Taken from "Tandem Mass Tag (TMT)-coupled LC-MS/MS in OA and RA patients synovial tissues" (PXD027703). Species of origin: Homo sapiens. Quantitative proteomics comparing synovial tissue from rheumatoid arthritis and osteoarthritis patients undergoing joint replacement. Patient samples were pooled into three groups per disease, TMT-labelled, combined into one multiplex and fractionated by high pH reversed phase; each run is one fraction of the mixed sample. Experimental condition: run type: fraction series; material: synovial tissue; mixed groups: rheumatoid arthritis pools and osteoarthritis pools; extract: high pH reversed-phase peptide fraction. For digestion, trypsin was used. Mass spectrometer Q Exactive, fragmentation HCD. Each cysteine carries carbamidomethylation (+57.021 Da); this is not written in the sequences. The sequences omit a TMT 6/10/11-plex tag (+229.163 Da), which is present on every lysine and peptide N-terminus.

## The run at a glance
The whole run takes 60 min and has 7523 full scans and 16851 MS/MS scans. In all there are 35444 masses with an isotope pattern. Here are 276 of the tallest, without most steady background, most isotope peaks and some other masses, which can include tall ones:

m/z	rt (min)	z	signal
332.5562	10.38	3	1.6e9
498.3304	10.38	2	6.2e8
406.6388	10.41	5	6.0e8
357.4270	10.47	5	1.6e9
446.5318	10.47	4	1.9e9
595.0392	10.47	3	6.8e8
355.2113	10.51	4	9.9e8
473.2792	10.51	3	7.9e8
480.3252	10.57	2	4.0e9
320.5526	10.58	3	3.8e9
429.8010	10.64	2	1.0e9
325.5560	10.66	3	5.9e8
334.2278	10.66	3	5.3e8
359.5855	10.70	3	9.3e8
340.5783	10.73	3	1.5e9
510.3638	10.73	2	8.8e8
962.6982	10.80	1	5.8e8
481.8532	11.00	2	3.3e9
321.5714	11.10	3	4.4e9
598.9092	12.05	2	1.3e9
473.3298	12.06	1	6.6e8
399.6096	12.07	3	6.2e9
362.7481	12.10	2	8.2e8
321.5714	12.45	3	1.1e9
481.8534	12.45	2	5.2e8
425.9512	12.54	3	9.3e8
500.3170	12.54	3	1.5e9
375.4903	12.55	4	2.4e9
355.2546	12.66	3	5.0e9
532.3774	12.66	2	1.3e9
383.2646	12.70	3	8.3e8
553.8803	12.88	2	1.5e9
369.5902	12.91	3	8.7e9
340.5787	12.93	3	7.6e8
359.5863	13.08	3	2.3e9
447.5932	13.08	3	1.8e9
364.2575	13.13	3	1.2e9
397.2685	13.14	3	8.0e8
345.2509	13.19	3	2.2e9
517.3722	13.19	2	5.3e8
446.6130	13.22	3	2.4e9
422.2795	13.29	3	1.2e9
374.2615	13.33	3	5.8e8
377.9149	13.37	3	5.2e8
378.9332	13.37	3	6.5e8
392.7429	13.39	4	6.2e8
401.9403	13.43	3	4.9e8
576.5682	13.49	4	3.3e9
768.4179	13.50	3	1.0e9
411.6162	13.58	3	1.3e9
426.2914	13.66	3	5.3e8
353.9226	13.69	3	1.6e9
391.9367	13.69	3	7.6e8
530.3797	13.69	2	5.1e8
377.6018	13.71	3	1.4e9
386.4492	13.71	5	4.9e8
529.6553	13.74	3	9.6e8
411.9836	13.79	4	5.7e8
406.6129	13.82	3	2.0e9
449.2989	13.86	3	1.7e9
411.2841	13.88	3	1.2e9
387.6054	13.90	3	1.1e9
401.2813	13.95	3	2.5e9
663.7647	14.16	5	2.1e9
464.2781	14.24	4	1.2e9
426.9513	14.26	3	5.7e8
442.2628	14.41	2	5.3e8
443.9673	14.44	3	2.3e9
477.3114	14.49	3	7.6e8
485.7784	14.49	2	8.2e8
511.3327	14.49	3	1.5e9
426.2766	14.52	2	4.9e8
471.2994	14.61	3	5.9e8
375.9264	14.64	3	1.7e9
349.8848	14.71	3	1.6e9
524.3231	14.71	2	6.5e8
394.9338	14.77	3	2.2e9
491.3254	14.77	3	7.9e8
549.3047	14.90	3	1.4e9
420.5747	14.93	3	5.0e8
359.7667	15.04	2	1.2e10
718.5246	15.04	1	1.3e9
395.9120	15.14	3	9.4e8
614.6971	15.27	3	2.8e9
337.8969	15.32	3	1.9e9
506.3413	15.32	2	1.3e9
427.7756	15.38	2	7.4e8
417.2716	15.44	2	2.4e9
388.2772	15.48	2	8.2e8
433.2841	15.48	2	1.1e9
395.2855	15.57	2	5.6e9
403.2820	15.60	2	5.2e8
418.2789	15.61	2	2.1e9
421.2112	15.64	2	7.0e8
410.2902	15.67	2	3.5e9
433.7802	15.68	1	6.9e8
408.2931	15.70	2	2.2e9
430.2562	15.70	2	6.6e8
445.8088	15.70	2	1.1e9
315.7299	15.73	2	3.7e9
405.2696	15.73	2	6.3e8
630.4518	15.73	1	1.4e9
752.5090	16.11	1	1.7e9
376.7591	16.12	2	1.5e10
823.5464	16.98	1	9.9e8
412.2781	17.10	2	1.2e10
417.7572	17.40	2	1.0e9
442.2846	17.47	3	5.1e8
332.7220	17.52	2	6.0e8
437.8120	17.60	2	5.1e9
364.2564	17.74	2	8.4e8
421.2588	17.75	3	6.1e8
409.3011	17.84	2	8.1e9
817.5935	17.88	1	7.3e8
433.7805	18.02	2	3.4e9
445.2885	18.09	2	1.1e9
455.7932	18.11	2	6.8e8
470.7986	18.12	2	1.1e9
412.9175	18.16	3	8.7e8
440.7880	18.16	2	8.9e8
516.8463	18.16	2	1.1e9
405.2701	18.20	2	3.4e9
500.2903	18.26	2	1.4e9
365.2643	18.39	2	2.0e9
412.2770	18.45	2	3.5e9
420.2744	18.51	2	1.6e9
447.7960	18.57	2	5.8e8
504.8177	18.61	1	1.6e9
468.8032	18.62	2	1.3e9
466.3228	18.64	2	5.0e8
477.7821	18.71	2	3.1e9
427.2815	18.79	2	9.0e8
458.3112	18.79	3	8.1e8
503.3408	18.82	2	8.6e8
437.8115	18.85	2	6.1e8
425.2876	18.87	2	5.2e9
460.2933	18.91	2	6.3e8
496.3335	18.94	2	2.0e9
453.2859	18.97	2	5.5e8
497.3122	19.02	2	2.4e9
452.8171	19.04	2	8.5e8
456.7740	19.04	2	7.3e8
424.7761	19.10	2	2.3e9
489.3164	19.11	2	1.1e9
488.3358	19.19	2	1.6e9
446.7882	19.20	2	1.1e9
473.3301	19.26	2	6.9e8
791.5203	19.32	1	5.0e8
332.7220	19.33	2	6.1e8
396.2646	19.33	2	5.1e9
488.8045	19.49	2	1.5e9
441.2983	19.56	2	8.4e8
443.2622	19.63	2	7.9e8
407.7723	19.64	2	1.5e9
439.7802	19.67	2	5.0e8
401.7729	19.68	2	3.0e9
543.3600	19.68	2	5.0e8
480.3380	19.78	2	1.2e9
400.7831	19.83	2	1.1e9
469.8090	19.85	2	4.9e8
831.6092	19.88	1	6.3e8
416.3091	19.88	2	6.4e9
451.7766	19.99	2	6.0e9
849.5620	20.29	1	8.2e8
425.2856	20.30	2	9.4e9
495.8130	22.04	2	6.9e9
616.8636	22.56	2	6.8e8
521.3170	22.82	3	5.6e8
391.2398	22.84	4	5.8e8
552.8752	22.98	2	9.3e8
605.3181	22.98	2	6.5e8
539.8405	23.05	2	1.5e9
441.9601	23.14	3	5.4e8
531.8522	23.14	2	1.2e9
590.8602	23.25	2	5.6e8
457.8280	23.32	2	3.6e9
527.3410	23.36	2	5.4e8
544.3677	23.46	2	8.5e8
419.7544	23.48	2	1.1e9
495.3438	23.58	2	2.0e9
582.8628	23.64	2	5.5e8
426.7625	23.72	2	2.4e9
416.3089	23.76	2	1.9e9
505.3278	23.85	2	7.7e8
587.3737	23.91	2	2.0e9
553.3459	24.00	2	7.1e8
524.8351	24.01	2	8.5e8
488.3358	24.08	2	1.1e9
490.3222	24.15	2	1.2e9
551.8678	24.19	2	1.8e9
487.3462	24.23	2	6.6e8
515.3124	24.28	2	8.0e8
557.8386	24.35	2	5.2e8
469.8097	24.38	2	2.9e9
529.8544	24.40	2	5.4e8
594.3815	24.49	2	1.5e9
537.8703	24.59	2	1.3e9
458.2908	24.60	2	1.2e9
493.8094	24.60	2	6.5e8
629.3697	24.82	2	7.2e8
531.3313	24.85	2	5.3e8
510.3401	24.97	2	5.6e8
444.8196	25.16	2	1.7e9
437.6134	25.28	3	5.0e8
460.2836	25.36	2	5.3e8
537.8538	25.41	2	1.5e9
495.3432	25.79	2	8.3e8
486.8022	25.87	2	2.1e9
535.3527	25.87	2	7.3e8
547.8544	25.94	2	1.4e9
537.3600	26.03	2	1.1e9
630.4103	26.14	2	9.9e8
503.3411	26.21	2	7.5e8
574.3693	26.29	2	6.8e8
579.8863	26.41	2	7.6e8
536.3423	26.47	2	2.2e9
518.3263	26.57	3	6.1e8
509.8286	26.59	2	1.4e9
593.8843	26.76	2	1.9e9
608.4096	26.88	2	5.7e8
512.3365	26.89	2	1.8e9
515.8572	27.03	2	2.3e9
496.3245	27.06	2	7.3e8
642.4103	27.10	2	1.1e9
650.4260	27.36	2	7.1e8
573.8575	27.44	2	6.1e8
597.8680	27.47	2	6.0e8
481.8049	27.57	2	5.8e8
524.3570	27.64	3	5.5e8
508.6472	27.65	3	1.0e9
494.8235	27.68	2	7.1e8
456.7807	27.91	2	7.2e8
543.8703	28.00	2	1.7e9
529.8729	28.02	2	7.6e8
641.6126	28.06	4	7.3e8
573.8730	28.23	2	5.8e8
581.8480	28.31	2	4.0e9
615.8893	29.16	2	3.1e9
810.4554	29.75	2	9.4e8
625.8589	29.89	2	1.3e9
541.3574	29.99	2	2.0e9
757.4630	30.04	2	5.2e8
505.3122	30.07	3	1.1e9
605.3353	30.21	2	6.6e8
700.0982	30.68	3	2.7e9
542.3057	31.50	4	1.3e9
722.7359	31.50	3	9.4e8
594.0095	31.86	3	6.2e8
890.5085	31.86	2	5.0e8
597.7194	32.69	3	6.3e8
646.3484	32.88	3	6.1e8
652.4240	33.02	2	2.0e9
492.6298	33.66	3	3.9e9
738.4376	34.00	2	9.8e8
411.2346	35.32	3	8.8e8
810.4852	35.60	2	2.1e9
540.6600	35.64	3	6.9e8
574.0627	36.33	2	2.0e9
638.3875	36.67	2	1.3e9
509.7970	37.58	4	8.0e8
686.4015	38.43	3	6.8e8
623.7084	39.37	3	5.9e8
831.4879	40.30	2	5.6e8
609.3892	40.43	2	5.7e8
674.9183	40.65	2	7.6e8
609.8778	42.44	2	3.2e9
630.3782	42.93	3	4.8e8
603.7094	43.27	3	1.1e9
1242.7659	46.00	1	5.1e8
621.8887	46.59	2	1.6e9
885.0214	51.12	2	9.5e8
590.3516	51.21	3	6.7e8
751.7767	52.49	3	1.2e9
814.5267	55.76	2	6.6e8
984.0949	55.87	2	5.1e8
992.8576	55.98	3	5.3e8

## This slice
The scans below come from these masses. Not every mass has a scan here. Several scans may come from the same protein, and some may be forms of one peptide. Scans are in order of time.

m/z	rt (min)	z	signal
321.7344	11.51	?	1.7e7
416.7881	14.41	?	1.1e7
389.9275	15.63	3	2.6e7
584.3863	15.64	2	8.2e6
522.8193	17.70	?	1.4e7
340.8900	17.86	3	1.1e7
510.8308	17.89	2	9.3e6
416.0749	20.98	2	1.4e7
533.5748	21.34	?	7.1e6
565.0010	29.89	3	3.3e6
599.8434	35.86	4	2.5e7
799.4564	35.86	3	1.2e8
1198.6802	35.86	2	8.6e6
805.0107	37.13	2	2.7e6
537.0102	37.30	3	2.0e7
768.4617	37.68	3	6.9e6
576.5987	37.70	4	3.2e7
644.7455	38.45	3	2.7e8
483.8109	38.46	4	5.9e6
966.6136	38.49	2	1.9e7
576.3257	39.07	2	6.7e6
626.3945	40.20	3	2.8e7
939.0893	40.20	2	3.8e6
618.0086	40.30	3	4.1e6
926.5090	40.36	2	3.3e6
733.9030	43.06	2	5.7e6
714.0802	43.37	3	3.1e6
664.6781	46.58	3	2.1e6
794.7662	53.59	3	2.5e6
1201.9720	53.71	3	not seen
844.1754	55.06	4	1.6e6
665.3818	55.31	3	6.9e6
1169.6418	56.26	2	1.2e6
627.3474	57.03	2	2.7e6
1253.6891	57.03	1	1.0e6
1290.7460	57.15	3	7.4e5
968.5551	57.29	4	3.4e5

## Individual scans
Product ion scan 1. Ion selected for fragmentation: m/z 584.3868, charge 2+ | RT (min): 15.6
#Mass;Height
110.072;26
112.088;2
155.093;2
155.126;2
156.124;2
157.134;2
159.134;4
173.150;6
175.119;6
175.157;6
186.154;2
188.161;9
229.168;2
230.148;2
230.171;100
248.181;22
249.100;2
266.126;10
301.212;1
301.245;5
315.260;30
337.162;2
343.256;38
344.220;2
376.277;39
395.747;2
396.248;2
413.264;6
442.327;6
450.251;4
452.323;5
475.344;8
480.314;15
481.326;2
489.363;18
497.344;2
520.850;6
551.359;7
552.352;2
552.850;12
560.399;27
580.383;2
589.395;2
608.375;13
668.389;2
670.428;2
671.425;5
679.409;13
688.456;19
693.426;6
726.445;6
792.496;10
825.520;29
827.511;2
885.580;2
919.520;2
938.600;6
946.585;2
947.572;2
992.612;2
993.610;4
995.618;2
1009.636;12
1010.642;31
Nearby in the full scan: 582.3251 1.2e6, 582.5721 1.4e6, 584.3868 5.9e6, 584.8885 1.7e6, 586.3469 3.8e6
Assignments:
mz,ion
376.277,y1 +K
489.363,y2 +L
560.399,y3 +A
301.212,b1 +A
551.359,b3 +HL
608.375,b4 +G
679.409,b5 +A
792.496,b6 +L
580.383,a4
110.072,Imm-H
230.171,tag ion
Top candidate: AHLGALK (confidence 0.85); else something else (confidence 0.15)
Protein: Queuosine 5'-phosphate N-glycosylase/hydrolase (QNG1, Q5T6V5) (or a close relative)

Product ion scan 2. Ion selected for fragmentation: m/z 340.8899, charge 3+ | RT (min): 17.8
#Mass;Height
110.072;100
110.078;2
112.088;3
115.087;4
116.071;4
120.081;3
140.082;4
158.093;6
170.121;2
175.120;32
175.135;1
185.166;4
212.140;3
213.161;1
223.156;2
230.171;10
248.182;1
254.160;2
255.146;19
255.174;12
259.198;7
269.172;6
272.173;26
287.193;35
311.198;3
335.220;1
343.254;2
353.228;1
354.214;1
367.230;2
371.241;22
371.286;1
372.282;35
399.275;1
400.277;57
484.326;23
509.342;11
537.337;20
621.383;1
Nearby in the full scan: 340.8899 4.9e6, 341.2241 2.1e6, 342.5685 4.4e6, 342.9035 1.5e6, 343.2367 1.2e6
Assignments:
mz,ion
175.120,y1 +R
272.173,y2 +P
371.241,y3 +V
484.326,y4 +I
621.383,y5 +H
311.198,y5²⁺
287.193,b1 +G
400.277,b2 +L
537.337,b3 +H
269.172,b3²⁺
158.093,y1-NH3
254.160,y2-H2O
255.146,y2-NH3
354.214,y3-NH3
259.198,a1
372.282,a2
509.342,a3
185.166,internal-IV-CO
213.161,internal-IV
110.072,Imm-H
112.088,Imm-R-NH3
230.171,tag ion
Top candidate: GLHIVPR (confidence 0.99)
Protein: Chitinase domain-containing protein 1 (CHID1, Q9BWS9)

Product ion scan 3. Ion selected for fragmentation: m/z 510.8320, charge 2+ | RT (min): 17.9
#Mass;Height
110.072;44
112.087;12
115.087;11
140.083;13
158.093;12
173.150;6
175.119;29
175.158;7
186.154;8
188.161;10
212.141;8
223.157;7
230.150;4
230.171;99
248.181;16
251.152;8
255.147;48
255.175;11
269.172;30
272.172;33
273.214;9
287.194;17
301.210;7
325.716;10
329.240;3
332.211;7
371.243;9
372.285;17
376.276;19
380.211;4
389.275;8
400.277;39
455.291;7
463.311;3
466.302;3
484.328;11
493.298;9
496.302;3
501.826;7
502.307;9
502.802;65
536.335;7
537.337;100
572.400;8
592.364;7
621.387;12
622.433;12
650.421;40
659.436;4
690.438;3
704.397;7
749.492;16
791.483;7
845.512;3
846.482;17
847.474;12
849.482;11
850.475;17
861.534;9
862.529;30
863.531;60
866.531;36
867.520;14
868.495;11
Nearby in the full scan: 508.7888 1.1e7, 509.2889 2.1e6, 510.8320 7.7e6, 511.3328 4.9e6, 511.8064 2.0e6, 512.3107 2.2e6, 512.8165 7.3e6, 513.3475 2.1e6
Same neutral mass as scan 2, in a different charge state and at about the same time. Recurring here: that scan's b1, b2, b3, y1, y2, y3, y4 and y5.
Assignments:
mz,ion
175.119,y1 +R
272.172,y2 +P
371.243,y3 +V
484.328,y4 +I
621.387,y5 +H
287.194,b1 +G
400.277,b2 +L
537.337,b3 +H
650.421,b4 +I
325.716,b4²⁺
749.492,b5 +V
158.093,y1-NH3
255.147,y2-NH3
372.285,a2
501.826,precursor-H2O²⁺
223.157,internal-LH-CO
251.152,internal-LH
110.072,Imm-H
112.087,Imm-R-NH3
230.171,tag ion
Top candidate: GLHIVPR (confidence 0.99)
Protein: Chitinase domain-containing protein 1 (CHID1, Q9BWS9)

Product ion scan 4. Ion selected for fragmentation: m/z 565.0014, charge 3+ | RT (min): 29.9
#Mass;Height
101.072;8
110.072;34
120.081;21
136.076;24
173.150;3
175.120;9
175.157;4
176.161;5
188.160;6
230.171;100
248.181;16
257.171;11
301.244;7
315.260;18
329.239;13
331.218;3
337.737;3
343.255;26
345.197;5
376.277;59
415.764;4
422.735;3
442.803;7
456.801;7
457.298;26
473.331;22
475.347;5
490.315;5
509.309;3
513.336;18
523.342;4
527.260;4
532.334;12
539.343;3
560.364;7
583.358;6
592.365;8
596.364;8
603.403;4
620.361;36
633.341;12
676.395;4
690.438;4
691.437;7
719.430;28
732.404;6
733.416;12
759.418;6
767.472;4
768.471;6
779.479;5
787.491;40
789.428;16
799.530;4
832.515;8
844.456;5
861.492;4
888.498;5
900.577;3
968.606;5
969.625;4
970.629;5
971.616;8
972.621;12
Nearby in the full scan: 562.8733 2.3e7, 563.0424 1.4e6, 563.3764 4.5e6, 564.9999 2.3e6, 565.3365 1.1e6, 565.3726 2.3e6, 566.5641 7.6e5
Assignments:
mz,ion
376.277,y1 +K
513.336,y2 +H
257.171,y2²⁺
676.395,y3 +Y
733.416,y4 +G
329.239,b1 +V
457.298,b2 +Q
620.361,b3 +Y
719.430,b4 +V
832.515,b5 +I
844.456,y5-NH3
422.735,y5-NH3²⁺
301.244,a1
592.365,a3
691.437,a4
101.072,Imm-Q
110.072,Imm-H
136.076,Imm-Y
230.171,tag ion
Top candidate: VQYVIQGYHK (confidence 0.99)
Protein: BRISC and BRCA1-A complex member 2 (BABAM2, Q9NXR7)

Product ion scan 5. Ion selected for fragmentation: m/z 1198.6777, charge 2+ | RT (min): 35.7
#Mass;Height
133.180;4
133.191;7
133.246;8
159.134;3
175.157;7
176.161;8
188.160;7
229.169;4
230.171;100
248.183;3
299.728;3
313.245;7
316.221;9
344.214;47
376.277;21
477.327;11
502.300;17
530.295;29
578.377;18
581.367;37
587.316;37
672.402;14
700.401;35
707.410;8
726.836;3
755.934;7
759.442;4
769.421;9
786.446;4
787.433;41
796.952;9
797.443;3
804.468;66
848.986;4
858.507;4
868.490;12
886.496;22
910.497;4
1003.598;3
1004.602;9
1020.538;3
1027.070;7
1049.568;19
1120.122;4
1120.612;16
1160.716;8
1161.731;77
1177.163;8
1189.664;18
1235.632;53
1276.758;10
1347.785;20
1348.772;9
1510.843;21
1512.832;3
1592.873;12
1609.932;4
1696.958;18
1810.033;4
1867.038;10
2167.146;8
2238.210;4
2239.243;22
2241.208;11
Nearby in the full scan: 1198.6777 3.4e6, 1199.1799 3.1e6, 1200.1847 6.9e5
Assignments:
mz,ion
376.277,y1 +K
477.327,y2 +T
578.377,y3 +T
707.410,y4 +E
804.468,y5 +P
1161.731,y6 +K
1276.758,y7 +D
1347.785,y8 +A
1510.843,y9 +Y
755.934,y9²⁺
1609.932,y10 +V
1696.958,y11 +S
848.986,y11²⁺
1810.033,y12 +L
1867.038,y13 +G
1027.070,y14²⁺ +W
344.214,b1 +N
530.295,b2 +W
587.316,b3 +G
700.401,b4 +L
787.433,b5 +S
886.496,b6 +V
1049.568,b7 +Y
1120.612,b8 +A
1235.632,b9 +D
1592.873,b10 +K
796.952,b10²⁺
786.446,y5-H2O
769.421,b5-H2O
868.490,b6-H2O
316.221,a1
502.300,a2
672.402,a4
759.442,a5
858.507,a6
1189.664,precursor-H2O²⁺
230.171,tag ion
Top candidate: NWGLSVYADKPETTK (confidence 0.99)
Protein: Alpha-1-acid glycoprotein 1 (ORM1, P02763)

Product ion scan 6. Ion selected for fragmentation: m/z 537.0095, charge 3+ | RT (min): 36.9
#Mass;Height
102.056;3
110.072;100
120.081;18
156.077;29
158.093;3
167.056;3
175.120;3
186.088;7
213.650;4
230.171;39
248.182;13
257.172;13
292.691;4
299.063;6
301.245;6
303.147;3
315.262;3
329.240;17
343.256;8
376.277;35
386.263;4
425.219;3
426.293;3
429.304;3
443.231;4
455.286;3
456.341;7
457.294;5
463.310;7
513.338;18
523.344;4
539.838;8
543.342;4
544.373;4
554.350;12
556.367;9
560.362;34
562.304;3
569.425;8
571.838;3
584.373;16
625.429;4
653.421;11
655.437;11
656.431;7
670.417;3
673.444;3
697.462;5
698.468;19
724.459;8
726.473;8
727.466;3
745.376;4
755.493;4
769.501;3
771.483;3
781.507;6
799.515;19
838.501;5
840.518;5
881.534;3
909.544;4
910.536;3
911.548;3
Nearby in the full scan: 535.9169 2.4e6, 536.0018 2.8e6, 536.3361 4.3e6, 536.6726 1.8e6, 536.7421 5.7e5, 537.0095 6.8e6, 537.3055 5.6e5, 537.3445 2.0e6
Assignments:
mz,ion
376.277,y1 +K
463.310,y2 +S
560.362,y3 +P
673.444,y4 +L
911.548,y6 +TH
343.256,b1 +L
456.341,b2 +L
569.425,b3 +L
698.468,b4 +E
799.515,b5 +T
655.437,y4-H2O
781.507,b5-H2O
315.262,a1
102.056,Imm-E
110.072,Imm-H
230.171,tag ion
Top candidate: LLLETHLPSK (confidence 0.99)
Protein: Nucleolar protein 56 (NOP56, O00567)

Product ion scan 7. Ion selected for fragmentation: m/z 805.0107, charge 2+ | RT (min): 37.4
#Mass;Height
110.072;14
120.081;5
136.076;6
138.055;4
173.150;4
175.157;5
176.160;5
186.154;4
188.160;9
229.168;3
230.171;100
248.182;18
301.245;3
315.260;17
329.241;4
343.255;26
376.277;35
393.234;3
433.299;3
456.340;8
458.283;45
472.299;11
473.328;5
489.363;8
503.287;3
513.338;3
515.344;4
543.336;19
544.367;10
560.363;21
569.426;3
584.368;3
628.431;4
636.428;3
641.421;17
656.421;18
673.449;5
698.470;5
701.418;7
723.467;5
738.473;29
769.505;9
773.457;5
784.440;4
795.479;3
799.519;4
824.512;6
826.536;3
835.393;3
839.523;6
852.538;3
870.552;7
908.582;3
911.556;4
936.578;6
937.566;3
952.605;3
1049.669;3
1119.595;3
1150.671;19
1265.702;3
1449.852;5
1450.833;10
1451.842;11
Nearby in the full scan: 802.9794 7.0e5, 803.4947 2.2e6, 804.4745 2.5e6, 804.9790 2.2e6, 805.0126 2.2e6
Same neutral mass as scan 6, at another charge and at about the same time. The peaks in common include scan 6's b2, b3, b4, b5, y1, y3, y4 and y6.
Assignments:
mz,ion
376.277,y1 +K
560.363,y3 +PS
673.449,y4 +L
911.556,y6 +TH
343.255,b1 +L
456.340,b2 +L
569.426,b3 +L
698.470,b4 +E
799.519,b5 +T
936.578,b6 +H
1049.669,b7 +L
543.336,y3-NH3
656.421,y4-NH3
315.260,a1
908.582,a6
110.072,Imm-H
230.171,tag ion
Top candidate: LLLETHLPSK (confidence 0.95)
Protein: Nucleolar protein 56 (NOP56, O00567)
Likely co-fragmented peptide: LDPTQTSFLK/2 at m/z 804.47, with b2 458.283, y2 489.363, y3 636.428, y4 723.467, b5 784.440, y5 824.512, b8 1119.595, y8 1150.671, y9 1265.702

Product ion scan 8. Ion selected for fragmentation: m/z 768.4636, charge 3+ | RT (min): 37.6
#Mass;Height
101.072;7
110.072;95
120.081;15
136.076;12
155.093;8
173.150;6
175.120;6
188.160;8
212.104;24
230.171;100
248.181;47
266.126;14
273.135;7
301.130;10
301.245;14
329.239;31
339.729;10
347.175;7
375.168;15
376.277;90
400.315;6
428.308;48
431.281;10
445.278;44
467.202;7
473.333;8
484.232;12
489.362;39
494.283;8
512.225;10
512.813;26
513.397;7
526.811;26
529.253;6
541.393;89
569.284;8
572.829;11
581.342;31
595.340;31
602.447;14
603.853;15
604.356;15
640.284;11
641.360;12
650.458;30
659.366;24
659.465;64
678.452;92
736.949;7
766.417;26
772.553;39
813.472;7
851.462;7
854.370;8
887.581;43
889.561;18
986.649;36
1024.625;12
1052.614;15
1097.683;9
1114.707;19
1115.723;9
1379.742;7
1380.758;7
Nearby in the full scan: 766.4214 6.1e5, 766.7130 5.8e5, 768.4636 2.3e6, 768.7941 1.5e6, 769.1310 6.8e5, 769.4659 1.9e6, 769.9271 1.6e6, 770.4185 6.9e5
Assignments:
mz,ion
376.277,y1 +K
489.362,y2 +I
602.447,y3 +L
659.465,y4 +G
772.553,y5 +I
887.581,y6 +D
986.649,y7 +V
1114.707,y8 +Q
813.472,y12²⁺
329.239,b1 +V
428.308,b2 +V
541.393,b3 +L
678.452,b4 +H
339.729,b4²⁺
445.278,b6²⁺ +PN
1052.614,b7 +Y
526.811,b7²⁺
595.340,b8²⁺ +H
659.366,b9²⁺ +Q
766.417,b11²⁺ +VD
1097.683,y8-NH3
301.245,a1
400.315,a2
513.397,a3
650.458,a4
1024.625,a7
212.104,internal-PN
266.126,internal-HQ
273.135,internal-YH-CO
301.130,internal-YH
375.168,internal-PNY
512.225,internal-HPNY
640.284,internal-PNYHQ
101.072,Imm-Q
110.072,Imm-H
136.076,Imm-Y
230.171,tag ion
Top candidate: VVLHPNYHQVDIGLIK (confidence 0.99)
Protein: Haptoglobin-related protein (HPR, P00739)

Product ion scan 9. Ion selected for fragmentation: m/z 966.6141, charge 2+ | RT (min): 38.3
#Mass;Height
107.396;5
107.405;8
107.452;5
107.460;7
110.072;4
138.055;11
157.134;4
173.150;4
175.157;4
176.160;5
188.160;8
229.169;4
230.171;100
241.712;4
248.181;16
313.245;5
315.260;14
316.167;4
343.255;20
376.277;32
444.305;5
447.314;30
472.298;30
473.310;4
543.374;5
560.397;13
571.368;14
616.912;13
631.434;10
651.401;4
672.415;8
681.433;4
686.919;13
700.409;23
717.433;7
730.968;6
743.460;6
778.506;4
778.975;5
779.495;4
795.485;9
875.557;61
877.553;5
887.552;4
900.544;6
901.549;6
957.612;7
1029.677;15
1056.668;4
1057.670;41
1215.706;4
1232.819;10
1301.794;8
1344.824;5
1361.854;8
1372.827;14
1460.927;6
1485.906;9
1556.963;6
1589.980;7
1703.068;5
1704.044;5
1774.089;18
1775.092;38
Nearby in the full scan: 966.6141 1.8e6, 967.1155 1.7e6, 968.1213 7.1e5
Assignments:
mz,ion
376.277,y1 +K
447.314,y2 +A
560.397,y3 +I
631.434,y4 +A
778.506,y5 +F
875.557,y6 +P
1232.819,y7 +K
616.912,y7²⁺
1361.854,y8 +E
681.433,y8²⁺
1460.927,y9 +V
730.968,y9²⁺
1589.980,y10 +E
795.485,y10²⁺
343.255,b1 +I
472.298,b2 +E
571.368,b3 +V
700.409,b4 +E
1057.670,b5 +K
1301.794,b7 +PF
651.401,b7²⁺
1372.827,b8 +A
686.919,b8²⁺
1485.906,b9 +I
743.460,b9²⁺
1556.963,b10 +A
778.975,b10²⁺
1344.824,y8-NH3
315.260,a1
444.305,a2
543.374,a3
672.415,a4
1029.677,a5
957.612,precursor-H2O²⁺
316.167,internal-PFA
230.171,tag ion
Top candidate: IEVEKPFAIAK (confidence 0.99)
Protein: Peptidyl-prolyl cis-trans isomerase B (PPIB, P23284)

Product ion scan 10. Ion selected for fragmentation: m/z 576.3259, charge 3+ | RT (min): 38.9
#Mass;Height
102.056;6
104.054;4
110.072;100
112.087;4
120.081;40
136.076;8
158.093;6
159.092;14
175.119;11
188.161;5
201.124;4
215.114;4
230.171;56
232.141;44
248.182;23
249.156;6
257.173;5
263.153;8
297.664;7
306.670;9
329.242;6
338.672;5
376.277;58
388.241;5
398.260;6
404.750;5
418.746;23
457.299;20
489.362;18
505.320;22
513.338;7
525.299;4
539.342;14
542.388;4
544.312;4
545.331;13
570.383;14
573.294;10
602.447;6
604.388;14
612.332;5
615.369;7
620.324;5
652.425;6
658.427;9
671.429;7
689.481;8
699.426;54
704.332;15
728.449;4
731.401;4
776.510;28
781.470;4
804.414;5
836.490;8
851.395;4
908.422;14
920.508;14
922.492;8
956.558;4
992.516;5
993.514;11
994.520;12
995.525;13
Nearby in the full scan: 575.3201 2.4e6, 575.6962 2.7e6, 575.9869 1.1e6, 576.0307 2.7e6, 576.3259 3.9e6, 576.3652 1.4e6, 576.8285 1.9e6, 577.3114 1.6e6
Assignments:
mz,ion
376.277,y1 +K
539.342,y2 +Y
652.425,y3 +I
781.470,y4 +E
388.241,b2 +TG
525.299,b3 +H
263.153,b3²⁺
612.332,b4 +S
306.670,b4²⁺
297.664,b4-H2O²⁺
102.056,Imm-E
110.072,Imm-H
120.081,Imm-F
136.076,Imm-Y
159.092,Imm-W
230.171,tag ion
Top candidate: TGHSFWEIYK via the M+1 peak (confidence 0.90)
Protein: Serine-protein kinase ATM (ATM, Q13315)

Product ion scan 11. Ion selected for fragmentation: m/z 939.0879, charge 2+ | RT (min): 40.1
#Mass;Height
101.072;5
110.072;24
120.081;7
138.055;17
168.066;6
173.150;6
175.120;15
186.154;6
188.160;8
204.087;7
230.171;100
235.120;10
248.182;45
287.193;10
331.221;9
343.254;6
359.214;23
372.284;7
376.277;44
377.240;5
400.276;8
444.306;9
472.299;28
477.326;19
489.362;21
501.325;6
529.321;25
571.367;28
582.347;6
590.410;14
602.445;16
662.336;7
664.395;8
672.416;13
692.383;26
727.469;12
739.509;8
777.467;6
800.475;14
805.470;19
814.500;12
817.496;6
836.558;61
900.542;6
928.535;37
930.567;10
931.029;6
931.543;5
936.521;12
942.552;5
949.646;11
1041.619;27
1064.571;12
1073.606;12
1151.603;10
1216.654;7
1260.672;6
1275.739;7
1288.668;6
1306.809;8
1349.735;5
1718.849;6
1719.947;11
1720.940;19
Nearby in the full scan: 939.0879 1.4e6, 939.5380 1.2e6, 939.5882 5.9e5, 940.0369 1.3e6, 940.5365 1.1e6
Assignments:
mz,ion
376.277,y1 +K
489.362,y2 +L
602.445,y3 +L
739.509,y4 +H
836.558,y5 +P
949.646,y6 +L
1306.809,y9 +TQQ
359.214,b1 +E
472.299,b2 +L
571.367,b3 +V
672.416,b4 +T
800.475,b5 +Q
928.535,b6 +Q
1041.619,b7 +L
1275.739,b9 +PH
331.221,a1
444.306,a2
900.542,a6
930.567,precursor-NH3²⁺
235.120,internal-PH
101.072,Imm-Q
110.072,Imm-H
230.171,tag ion
Top candidate: ELVTQQLPHLLK (confidence 0.99)
Protein: Protein S100-A13 (S100A13, Q99584)

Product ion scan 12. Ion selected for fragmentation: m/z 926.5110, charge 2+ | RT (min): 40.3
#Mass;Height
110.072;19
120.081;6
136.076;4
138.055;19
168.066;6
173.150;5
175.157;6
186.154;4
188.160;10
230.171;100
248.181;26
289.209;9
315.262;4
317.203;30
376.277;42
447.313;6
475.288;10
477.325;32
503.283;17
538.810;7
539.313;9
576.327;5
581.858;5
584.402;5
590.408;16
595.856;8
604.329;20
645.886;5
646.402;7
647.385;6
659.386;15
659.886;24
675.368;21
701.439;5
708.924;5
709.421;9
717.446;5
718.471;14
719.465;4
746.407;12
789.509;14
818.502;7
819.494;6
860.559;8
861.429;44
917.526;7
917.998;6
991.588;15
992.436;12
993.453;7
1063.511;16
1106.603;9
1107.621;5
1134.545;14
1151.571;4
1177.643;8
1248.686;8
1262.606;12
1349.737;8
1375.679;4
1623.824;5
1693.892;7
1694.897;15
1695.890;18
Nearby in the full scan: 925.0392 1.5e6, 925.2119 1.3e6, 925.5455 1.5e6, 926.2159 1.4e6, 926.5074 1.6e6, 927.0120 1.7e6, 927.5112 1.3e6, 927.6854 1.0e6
Assignments:
mz,ion
376.277,y1 +K
477.325,y2 +T
590.408,y3 +I
718.471,y4 +Q
789.509,y5 +A
991.588,y7 +MA
1106.603,y8 +D
1177.643,y9 +A
1248.686,y10 +A
1349.737,y11 +T
317.203,b1 +S
503.283,b2 +W
604.329,b3 +T
675.368,b4 +A
746.407,b5 +A
861.429,b6 +D
1063.511,b8 +MA
1134.545,b9 +A
1262.606,b10 +Q
1375.679,b11 +I
701.439,y4-NH3
289.209,a1
475.288,a2
576.327,a3
917.998,precursor-NH3²⁺
230.171,tag ion
Top candidate: SWTAADMAAQITK (confidence 0.99)
Protein: HLA class I histocompatibility antigen, A alpha chain (HLA-A, P04439) (or a close relative)

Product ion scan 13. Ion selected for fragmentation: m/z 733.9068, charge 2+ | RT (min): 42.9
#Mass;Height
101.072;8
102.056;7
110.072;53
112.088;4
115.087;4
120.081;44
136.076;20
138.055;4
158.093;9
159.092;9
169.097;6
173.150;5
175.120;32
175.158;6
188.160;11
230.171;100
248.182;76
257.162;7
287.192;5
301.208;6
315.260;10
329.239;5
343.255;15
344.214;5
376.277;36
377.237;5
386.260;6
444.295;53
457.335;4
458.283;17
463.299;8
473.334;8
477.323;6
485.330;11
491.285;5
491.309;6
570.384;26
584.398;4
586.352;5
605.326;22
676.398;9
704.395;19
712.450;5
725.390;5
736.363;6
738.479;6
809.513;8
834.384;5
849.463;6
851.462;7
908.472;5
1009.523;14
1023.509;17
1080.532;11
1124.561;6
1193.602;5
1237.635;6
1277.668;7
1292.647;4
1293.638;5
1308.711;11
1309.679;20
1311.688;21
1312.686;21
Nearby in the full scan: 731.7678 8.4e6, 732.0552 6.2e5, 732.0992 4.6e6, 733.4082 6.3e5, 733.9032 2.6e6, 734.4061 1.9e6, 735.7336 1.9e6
Assignments:
mz,ion
175.120,y1 +R
444.295,y4 +GLV
287.192,b1 +G
344.214,b2 +G
491.285,b3 +F
605.326,b4 +N
704.395,b5 +V
851.462,b6 +F
908.472,b7 +G
1023.509,b8 +D
1080.532,b9 +G
1193.602,b10 +L
158.093,y1-NH3
257.162,y2-NH3
676.398,a5
725.390,precursor-NH3²⁺
112.088,Imm-R-NH3
120.081,Imm-F
230.171,tag ion
Top candidate: GGFNVFGDGLVR (confidence 0.99)
Protein: Mesenteric estrogen-dependent adipogenesis protein (MEDAG, Q5VYS4)

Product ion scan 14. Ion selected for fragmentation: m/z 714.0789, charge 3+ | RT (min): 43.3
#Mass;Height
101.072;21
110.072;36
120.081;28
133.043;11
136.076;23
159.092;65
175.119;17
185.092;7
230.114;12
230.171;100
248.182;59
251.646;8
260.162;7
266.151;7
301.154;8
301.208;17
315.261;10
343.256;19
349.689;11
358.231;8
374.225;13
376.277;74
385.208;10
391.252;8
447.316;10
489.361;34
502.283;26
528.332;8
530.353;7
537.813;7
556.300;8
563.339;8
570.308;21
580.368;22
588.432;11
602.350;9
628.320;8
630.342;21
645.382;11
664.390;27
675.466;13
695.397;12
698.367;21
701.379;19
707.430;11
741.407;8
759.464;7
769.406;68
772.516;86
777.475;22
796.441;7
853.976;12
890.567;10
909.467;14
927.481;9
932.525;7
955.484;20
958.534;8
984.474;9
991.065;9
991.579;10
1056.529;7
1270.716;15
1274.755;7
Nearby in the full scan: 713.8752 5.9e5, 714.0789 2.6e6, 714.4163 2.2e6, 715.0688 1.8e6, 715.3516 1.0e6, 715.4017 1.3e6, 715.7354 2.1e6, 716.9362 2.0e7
Assignments:
mz,ion
376.277,y1 +K
489.361,y2 +I
588.432,y3 +V
675.466,y4 +S
772.516,y5 +P
301.208,b1 +A
570.308,b4 +PGD
698.367,b5 +Q
769.406,b6 +A
955.484,b7 +W
1056.529,b8 +T
741.407,a6
301.154,internal-TQA
101.072,Imm-Q
159.092,Imm-W
230.171,tag ion
Top candidate: APGDQAWTQALPSVIK (confidence 0.99)
Protein: D-glutamate cyclase, mitochondrial (DGLUCY, Q7Z3D6)

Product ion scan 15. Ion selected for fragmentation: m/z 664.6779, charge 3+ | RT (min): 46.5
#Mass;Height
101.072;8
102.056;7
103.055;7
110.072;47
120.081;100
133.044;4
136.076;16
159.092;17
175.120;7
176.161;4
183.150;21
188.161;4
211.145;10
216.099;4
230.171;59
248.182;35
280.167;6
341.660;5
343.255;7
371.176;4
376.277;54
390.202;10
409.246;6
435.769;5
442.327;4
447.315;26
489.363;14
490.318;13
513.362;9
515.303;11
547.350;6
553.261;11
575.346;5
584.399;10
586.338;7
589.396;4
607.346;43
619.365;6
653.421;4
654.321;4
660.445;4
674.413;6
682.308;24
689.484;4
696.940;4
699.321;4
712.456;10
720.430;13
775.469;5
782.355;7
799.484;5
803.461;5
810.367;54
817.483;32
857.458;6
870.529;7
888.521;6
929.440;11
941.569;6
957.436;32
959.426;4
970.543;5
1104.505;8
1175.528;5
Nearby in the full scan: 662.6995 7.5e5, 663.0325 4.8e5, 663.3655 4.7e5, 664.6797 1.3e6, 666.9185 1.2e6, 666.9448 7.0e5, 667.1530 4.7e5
Assignments:
mz,ion
376.277,y1 +K
447.315,y2 +A
607.346,y3 +C
720.430,y4 +L
817.483,y5 +P
409.246,y5²⁺
888.521,y6 +A
390.202,b1 +C
553.261,b2 +Y
682.308,b3 +E
810.367,b4 +Q
957.436,b5 +F
1104.505,b6 +F
929.440,a5
183.150,internal-PL-CO
211.145,internal-PL
371.176,internal-PLC
101.072,Imm-Q
102.056,Imm-E
120.081,Imm-F
133.044,Imm-C(cam)
136.076,Imm-Y
230.171,tag ion
Top candidate: CYEQFFAPLCAK (confidence 0.99)
Protein: LIM domain-binding protein 3 (LDB3, O75112)

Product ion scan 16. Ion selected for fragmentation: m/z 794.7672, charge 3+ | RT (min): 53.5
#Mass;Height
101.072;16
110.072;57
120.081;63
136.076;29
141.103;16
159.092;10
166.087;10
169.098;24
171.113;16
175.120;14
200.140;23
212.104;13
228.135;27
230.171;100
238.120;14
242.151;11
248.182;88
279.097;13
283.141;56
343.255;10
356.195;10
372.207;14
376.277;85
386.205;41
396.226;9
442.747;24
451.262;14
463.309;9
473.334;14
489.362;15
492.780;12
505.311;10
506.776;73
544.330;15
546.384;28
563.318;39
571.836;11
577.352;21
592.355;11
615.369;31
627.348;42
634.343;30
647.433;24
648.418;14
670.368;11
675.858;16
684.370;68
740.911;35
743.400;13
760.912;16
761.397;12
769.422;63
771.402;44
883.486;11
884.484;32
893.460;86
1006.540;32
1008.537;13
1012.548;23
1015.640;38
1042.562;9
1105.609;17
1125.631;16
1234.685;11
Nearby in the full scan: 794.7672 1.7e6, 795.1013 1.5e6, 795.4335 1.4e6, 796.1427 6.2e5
Assignments:
mz,ion
166.087,y1 +F
634.343,b3 +FQE
771.402,b4 +H
386.205,b4²⁺
884.484,b5 +L
442.747,b5²⁺
1012.548,b6 +Q
506.776,b6²⁺
1125.631,b7 +L
563.318,b7²⁺
627.348,b8²⁺ +Q
684.370,b9²⁺ +N
740.911,b10²⁺ +L
769.422,b11²⁺ +G
675.858,b9-NH3²⁺
760.912,b11-NH3²⁺
283.141,internal-NPA
356.195,internal-LQN
396.226,internal-INPA
101.072,Imm-Q
110.072,Imm-H
120.081,Imm-F
230.171,tag ion
Top candidate: FQEHLQLQNLGINPANIGF (confidence 0.99)
Protein: Clathrin heavy chain 1 (CLTC, Q00610)

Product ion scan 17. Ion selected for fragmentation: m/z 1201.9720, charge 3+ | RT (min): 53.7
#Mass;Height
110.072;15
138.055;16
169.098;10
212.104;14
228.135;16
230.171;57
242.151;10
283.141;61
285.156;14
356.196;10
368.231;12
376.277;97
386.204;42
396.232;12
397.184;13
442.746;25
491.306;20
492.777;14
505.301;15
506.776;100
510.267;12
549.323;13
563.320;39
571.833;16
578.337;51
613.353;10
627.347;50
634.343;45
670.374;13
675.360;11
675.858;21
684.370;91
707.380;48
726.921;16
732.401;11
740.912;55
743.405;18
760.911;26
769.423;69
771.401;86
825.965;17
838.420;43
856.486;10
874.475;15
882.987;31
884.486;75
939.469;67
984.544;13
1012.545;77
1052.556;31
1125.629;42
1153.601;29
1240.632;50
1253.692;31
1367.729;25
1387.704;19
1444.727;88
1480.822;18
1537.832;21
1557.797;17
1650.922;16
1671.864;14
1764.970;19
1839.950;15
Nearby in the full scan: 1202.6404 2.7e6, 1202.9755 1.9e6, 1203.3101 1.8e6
Against scan 16, this peptide measures about 1221.61 Da heavier. Recurring here: scan 16's b6, b6²⁺, b7, b7²⁺, b8²⁺, b9²⁺, b10²⁺ and b11²⁺. Moved by the same mass: scan 16's y1 to 1387.704 (y10 here).
Assignments:
mz,ion
376.277,y1 +K
491.306,y2 +D
578.337,y3 +S
707.380,y4 +E
838.420,y5 +M
939.469,y6 +T
1052.556,y7 +L
1153.601,y8 +T
1240.632,y9 +S
1387.704,y10 +F
1444.727,y11 +G
1557.797,y12 +I
1671.864,y13 +N
1839.950,y15 +PA
505.301,b2 +FQ
634.343,b3 +E
771.401,b4 +H
386.204,b4²⁺
884.486,b5 +L
442.746,b5²⁺
1012.545,b6 +Q
506.776,b6²⁺
1125.629,b7 +L
563.320,b7²⁺
1253.692,b8 +Q
627.347,b8²⁺
1367.729,b9 +N
684.370,b9²⁺
1480.822,b10 +L
740.912,b10²⁺
1537.832,b11 +G
769.423,b11²⁺
1650.922,b12 +I
825.965,b12²⁺
1764.970,b13 +N
882.987,b13²⁺
675.360,b9-H2O²⁺
675.858,b9-NH3²⁺
732.401,b10-NH3²⁺
760.911,b11-NH3²⁺
874.475,b13-NH3²⁺
743.405,a4
856.486,a5
984.544,a6
169.098,internal-PA
212.104,internal-NP
228.135,internal-NL
242.151,internal-LQ
283.141,internal-NPA
285.156,internal-NLG
356.196,internal-LQN
397.184,internal-NPAN
110.072,Imm-H
230.171,tag ion
Top candidate: FQEHLQLQNLGINPANIGFSTLTMESDK (confidence 0.99)
Protein: Clathrin heavy chain 1 (CLTC, Q00610)

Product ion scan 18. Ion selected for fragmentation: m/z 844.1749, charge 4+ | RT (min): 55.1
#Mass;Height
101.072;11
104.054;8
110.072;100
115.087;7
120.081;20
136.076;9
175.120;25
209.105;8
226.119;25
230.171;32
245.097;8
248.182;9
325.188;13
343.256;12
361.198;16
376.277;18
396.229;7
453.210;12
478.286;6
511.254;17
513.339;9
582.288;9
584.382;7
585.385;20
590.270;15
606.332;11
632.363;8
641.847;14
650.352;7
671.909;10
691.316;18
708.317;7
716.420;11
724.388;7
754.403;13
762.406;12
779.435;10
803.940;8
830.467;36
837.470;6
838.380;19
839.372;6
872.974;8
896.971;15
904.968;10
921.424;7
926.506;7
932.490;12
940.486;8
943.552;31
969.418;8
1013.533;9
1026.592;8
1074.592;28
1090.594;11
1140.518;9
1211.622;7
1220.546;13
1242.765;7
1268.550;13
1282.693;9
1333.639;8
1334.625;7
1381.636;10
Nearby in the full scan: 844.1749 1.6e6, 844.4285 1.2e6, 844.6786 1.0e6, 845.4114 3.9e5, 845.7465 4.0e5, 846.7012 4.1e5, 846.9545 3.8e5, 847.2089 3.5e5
Assignments:
mz,ion
175.120,y1 +R
453.210,y3 +YD
590.270,y4 +H
691.316,y5 +T
838.380,y6 +F
343.256,b1 +L
585.385,b3 +LE
716.420,b4 +M
830.467,b5 +N
943.552,b6 +L
1074.592,b7 +M
606.332,b8²⁺ +H
1282.693,b9 +A
641.847,b9²⁺
754.403,b11²⁺ +PQ
803.940,b12²⁺ +V
896.971,b14²⁺ +AD
932.490,b15²⁺ +A
921.424,y7-CH4SO
1220.546,y10-CH4SO
1333.639,y11-CH4SO
209.105,internal-HA
226.119,internal-PQ
325.188,internal-PQV
511.254,internal-PQVAD
582.288,internal-PQVADA
101.072,Imm-Q
104.054,Imm-M
110.072,Imm-H
120.081,Imm-F
136.076,Imm-Y
230.171,tag ion
Top candidate: LLEMNLMHAPQVADAILGNQM(+15.99)FTHYDR (confidence 0.80); else LLEMNLMHAP(+15.99)QVADAILGNQMFTHYDR (confidence 0.15)
Localization is not certain.
Protein: Clathrin heavy chain 1 (CLTC, Q00610)

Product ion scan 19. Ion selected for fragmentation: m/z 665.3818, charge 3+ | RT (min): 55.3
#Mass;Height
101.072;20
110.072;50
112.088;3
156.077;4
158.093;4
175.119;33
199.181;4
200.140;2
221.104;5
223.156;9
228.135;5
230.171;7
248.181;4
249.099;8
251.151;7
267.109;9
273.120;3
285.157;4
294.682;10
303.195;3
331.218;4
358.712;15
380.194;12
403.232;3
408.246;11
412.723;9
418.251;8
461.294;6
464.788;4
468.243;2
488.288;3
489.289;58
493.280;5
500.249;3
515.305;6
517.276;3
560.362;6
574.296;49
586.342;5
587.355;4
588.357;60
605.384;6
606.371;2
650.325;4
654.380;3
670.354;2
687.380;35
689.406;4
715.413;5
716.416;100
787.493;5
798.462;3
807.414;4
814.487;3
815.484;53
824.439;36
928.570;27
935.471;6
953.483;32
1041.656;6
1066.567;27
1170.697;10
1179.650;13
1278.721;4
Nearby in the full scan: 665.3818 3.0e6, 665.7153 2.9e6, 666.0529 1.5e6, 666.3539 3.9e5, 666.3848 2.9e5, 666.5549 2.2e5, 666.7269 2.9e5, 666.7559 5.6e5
Assignments:
mz,ion
175.119,y1 +R
403.232,y3 +LD
517.276,y4 +N
574.296,y5 +G
687.380,y6 +I
824.439,y7 +H
412.723,y7²⁺
953.483,y8 +E
1066.567,y9 +I
1179.650,y10 +L
1278.721,y11 +V
331.218,b1 +T
418.251,b2 +S
489.289,b3 +A
588.357,b4 +V
716.416,b5 +Q
815.484,b6 +V
928.570,b7 +L
1041.656,b8 +I
1170.697,b9 +E
654.380,b10²⁺ +H
158.093,y1-NH3
273.120,y2-NH3
500.249,y4-NH3
670.354,y6-NH3
807.414,y7-NH3
935.471,y8-H2O
468.243,y8-H2O²⁺
798.462,b6-NH3
461.294,a3
560.362,a4
787.493,a6
200.140,internal-VQ-CO
223.156,internal-HI-CO
228.135,internal-VQ
249.099,internal-EH-H2O
251.151,internal-HI
267.109,internal-EH
285.157,internal-IGN
380.194,internal-IEH
493.280,internal-LIEH
101.072,Imm-Q
110.072,Imm-H
112.088,Imm-R-NH3
230.171,tag ion
Top candidate: TSAVQVLIEHIGNLDR (confidence 0.99)
Protein: Clathrin heavy chain 1 (CLTC, Q00610)

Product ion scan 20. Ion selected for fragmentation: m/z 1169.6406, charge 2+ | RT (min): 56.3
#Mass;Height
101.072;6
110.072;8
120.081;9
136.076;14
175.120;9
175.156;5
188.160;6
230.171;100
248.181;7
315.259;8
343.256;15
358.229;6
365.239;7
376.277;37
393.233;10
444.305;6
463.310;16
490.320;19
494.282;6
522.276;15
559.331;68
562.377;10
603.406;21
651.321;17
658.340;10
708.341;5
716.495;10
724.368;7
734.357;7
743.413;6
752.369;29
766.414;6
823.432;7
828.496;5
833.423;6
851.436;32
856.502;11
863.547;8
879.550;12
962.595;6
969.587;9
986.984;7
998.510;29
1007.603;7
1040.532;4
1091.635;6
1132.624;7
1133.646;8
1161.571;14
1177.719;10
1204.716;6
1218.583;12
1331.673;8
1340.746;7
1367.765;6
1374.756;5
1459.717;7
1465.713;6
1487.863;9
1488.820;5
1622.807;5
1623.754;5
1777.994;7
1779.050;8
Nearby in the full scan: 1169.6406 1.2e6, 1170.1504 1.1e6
Assignments:
mz,ion
376.277,y1 +K
490.320,y2 +N
603.406,y3 +L
716.495,y4 +I
879.550,y5 +Y
1007.603,y6 +Q
1177.719,y8 +GL
1487.863,y10 +FY
393.233,b1 +Y
522.276,b2 +E
651.321,b3 +E
752.369,b4 +T
851.436,b5 +V
998.510,b6 +F
1161.571,b7 +Y
1218.583,b8 +G
1331.673,b9 +L
1459.717,b10 +Q
1622.807,b11 +Y
734.357,b4-H2O
833.423,b5-H2O
365.239,a1
494.282,a2
724.368,a4
101.072,Imm-Q
120.081,Imm-F
136.076,Imm-Y
230.171,tag ion
Top candidate: YEETVFYGLQYILNK (confidence 0.99)
Protein: Nicotinamide phosphoribosyltransferase (NAMPT, P43490)

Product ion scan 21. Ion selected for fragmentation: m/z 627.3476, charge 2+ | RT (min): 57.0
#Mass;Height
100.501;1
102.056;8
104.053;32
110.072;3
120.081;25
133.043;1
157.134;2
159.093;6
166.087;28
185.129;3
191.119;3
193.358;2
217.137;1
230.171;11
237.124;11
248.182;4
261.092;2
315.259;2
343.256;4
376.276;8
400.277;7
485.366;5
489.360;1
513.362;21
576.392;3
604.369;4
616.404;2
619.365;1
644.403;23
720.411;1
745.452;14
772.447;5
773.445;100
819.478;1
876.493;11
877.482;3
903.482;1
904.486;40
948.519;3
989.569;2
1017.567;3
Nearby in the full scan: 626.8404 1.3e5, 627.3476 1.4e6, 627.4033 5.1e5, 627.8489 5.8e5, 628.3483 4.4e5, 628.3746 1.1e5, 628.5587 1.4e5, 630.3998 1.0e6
Assignments:
mz,ion
166.087,y1 +F
237.124,y2 +A
343.256,b1 +L
400.277,b2 +G
513.362,b3 +L
644.403,b4 +M
773.445,b5 +E
904.486,b6 +M
1017.567,b7 +I
315.259,a1
485.366,a3
616.404,a4
745.452,a5
876.493,a6
157.134,internal-IA-CO
185.129,internal-IA
261.092,internal-ME
102.056,Imm-E
104.053,Imm-M
120.081,Imm-F
230.171,tag ion
Top candidate: LGLMEMIAF (confidence 0.99)
Protein: Glycerol-3-phosphate dehydrogenase [NAD(+)], cytoplasmic (GPD1, P21695) (or a close relative)

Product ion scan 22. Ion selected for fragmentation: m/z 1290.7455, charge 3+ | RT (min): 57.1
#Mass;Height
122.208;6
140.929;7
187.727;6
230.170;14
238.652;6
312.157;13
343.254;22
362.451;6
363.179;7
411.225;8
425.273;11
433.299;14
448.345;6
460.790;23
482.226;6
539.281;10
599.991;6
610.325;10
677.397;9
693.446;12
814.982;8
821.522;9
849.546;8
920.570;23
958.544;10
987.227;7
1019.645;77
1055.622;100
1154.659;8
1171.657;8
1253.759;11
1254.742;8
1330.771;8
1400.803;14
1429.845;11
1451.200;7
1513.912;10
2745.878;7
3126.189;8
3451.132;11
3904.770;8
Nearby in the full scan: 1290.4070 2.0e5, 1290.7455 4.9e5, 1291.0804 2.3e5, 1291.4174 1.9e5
Assignments:
mz,ion
433.299,y2 +GK
693.446,y4 +FI
821.522,y5 +Q
1055.622,y7 +PH
1253.759,y9 +VV
1400.803,y10 +F
1513.912,y11 +I
343.254,b1 +L
849.546,b6
920.570,b7 +A
1019.645,b8 +V
1330.771,b11 +PDV
1429.845,b12 +V
312.157,internal-VPD
363.179,internal-PHQ
411.225,internal-VPDV
539.281,internal-PDVVQ
230.170,tag ion
Top candidate: LPPNVVAVPDVVQAAEDADILIFVVPHQFIGK via the M+1 peak (confidence 0.90)
Protein: Glycerol-3-phosphate dehydrogenase [NAD(+)], cytoplasmic (GPD1, P21695)

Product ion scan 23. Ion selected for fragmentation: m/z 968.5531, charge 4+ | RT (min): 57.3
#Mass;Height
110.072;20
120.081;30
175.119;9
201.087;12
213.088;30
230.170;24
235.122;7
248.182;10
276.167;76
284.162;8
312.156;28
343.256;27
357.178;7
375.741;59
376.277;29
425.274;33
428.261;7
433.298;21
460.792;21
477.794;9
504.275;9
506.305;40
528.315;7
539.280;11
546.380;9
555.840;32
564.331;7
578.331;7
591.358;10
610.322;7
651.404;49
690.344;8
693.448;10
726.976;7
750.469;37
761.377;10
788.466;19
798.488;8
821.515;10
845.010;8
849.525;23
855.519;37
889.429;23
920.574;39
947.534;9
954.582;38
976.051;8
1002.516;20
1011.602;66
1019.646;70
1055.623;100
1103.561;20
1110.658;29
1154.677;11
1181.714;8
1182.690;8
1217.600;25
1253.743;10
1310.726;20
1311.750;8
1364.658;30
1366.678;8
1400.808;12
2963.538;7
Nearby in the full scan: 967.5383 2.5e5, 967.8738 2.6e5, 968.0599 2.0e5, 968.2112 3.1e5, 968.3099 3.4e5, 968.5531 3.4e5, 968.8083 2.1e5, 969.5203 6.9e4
Assignments:
mz,ion
376.277,y1 +K
433.298,y2 +G
546.380,y3 +I
693.448,y4 +F
821.515,y5 +Q
1055.623,y7 +PH
528.315,y7²⁺
1154.677,y8 +V
1253.743,y9 +V
1400.808,y10 +F
343.256,b1 +L
651.404,b4 +PPN
750.469,b5 +V
849.525,b6 +V
920.574,b7 +A
1019.646,b8 +V
954.582,y15-H2O²⁺
312.156,internal-VPD
578.331,internal-PPNVVA
110.072,Imm-H
120.081,Imm-F
230.170,tag ion
Top candidate: LPPNVVAVPDVVQ(+0.98)AAEDADILIFVVPHQFIGK via the M+1 peak (confidence 0.55); else LPPNVVAVPDVVQAAEDADILIFVVPHQFIGK via the M+2 peak (confidence 0.30)
The extra dalton could be deamidation or an isotope peak.
Protein: Glycerol-3-phosphate dehydrogenase [NAD(+)], cytoplasmic (GPD1, P21695)

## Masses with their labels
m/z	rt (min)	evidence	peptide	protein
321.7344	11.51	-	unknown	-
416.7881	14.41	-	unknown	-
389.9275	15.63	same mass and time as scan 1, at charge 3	AHLGALK	QNG1 (or a close relative)
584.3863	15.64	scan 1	AHLGALK	QNG1 (or a close relative)
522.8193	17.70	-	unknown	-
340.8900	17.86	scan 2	GLHIVPR	CHID1
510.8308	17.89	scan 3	GLHIVPR	CHID1
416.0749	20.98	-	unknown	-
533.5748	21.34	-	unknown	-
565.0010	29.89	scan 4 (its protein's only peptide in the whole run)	VQYVIQGYHK	BABAM2 (rests on one peptide)
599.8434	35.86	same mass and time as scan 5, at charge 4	NWGLSVYADKPETTK	ORM1
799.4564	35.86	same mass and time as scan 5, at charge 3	NWGLSVYADKPETTK	ORM1
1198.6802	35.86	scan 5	NWGLSVYADKPETTK	ORM1
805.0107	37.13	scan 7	LLLETHLPSK	NOP56
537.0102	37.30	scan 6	LLLETHLPSK	NOP56
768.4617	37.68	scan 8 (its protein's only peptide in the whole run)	VVLHPNYHQVDIGLIK	HPR (rests on one peptide)
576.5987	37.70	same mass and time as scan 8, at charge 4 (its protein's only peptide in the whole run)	VVLHPNYHQVDIGLIK	HPR (rests on one peptide)
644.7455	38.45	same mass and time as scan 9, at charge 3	IEVEKPFAIAK	PPIB
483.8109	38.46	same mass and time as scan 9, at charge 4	IEVEKPFAIAK	PPIB
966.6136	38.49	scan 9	IEVEKPFAIAK	PPIB
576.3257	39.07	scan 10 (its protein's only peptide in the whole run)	TGHSFWEIYK via the M+1 peak	ATM (rests on one peptide)
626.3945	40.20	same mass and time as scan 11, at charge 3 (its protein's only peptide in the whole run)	ELVTQQLPHLLK	S100A13 (rests on one peptide)
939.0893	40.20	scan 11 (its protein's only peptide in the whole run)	ELVTQQLPHLLK	S100A13 (rests on one peptide)
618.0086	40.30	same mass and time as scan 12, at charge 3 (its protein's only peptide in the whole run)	SWTAADMAAQITK	HLA-A (or a close relative) (rests on one peptide)
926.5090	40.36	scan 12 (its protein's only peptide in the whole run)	SWTAADMAAQITK	HLA-A (or a close relative) (rests on one peptide)
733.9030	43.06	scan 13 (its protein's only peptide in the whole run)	GGFNVFGDGLVR	MEDAG (rests on one peptide)
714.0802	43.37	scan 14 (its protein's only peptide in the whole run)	APGDQAWTQALPSVIK	DGLUCY (rests on one peptide)
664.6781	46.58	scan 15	CYEQFFAPLCAK	LDB3
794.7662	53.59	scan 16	FQEHLQLQNLGINPANIGF	CLTC
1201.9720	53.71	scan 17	FQEHLQLQNLGINPANIGFSTLTMESDK	CLTC
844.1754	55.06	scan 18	LLEMNLMHAPQVADAILGNQM(+15.99)FTHYDR (site uncertain)	CLTC
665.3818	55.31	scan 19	TSAVQVLIEHIGNLDR	CLTC
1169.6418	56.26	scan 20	YEETVFYGLQYILNK	NAMPT
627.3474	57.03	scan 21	LGLMEMIAF	GPD1 (or a close relative)
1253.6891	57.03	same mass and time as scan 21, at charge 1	LGLMEMIAF	GPD1 (or a close relative)
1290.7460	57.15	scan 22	LPPNVVAVPDVVQAAEDADILIFVVPHQFIGK via the M+1 peak	GPD1
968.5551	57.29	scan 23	LPPNVVAVPDVVQ(+0.98)AAEDADILIFVVPHQFIGK via the M+1 peak (uncertain)	GPD1

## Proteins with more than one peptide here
- Scans 16, 17, 18 and 19: 4 peptides of Clathrin heavy chain 1 (CLTC, Q00610). These scans cover residues 9-36, 584-610 and 1079-1094 of its 1675 residues.
- Scans 21, 22 and 23: 2 peptides of Glycerol-3-phosphate dehydrogenase [NAD(+)], cytoplasmic (GPD1, P21695). These scans cover residues 69-100 and 230-238 of its 349 residues. 1 of the peptides could also come from a close relative.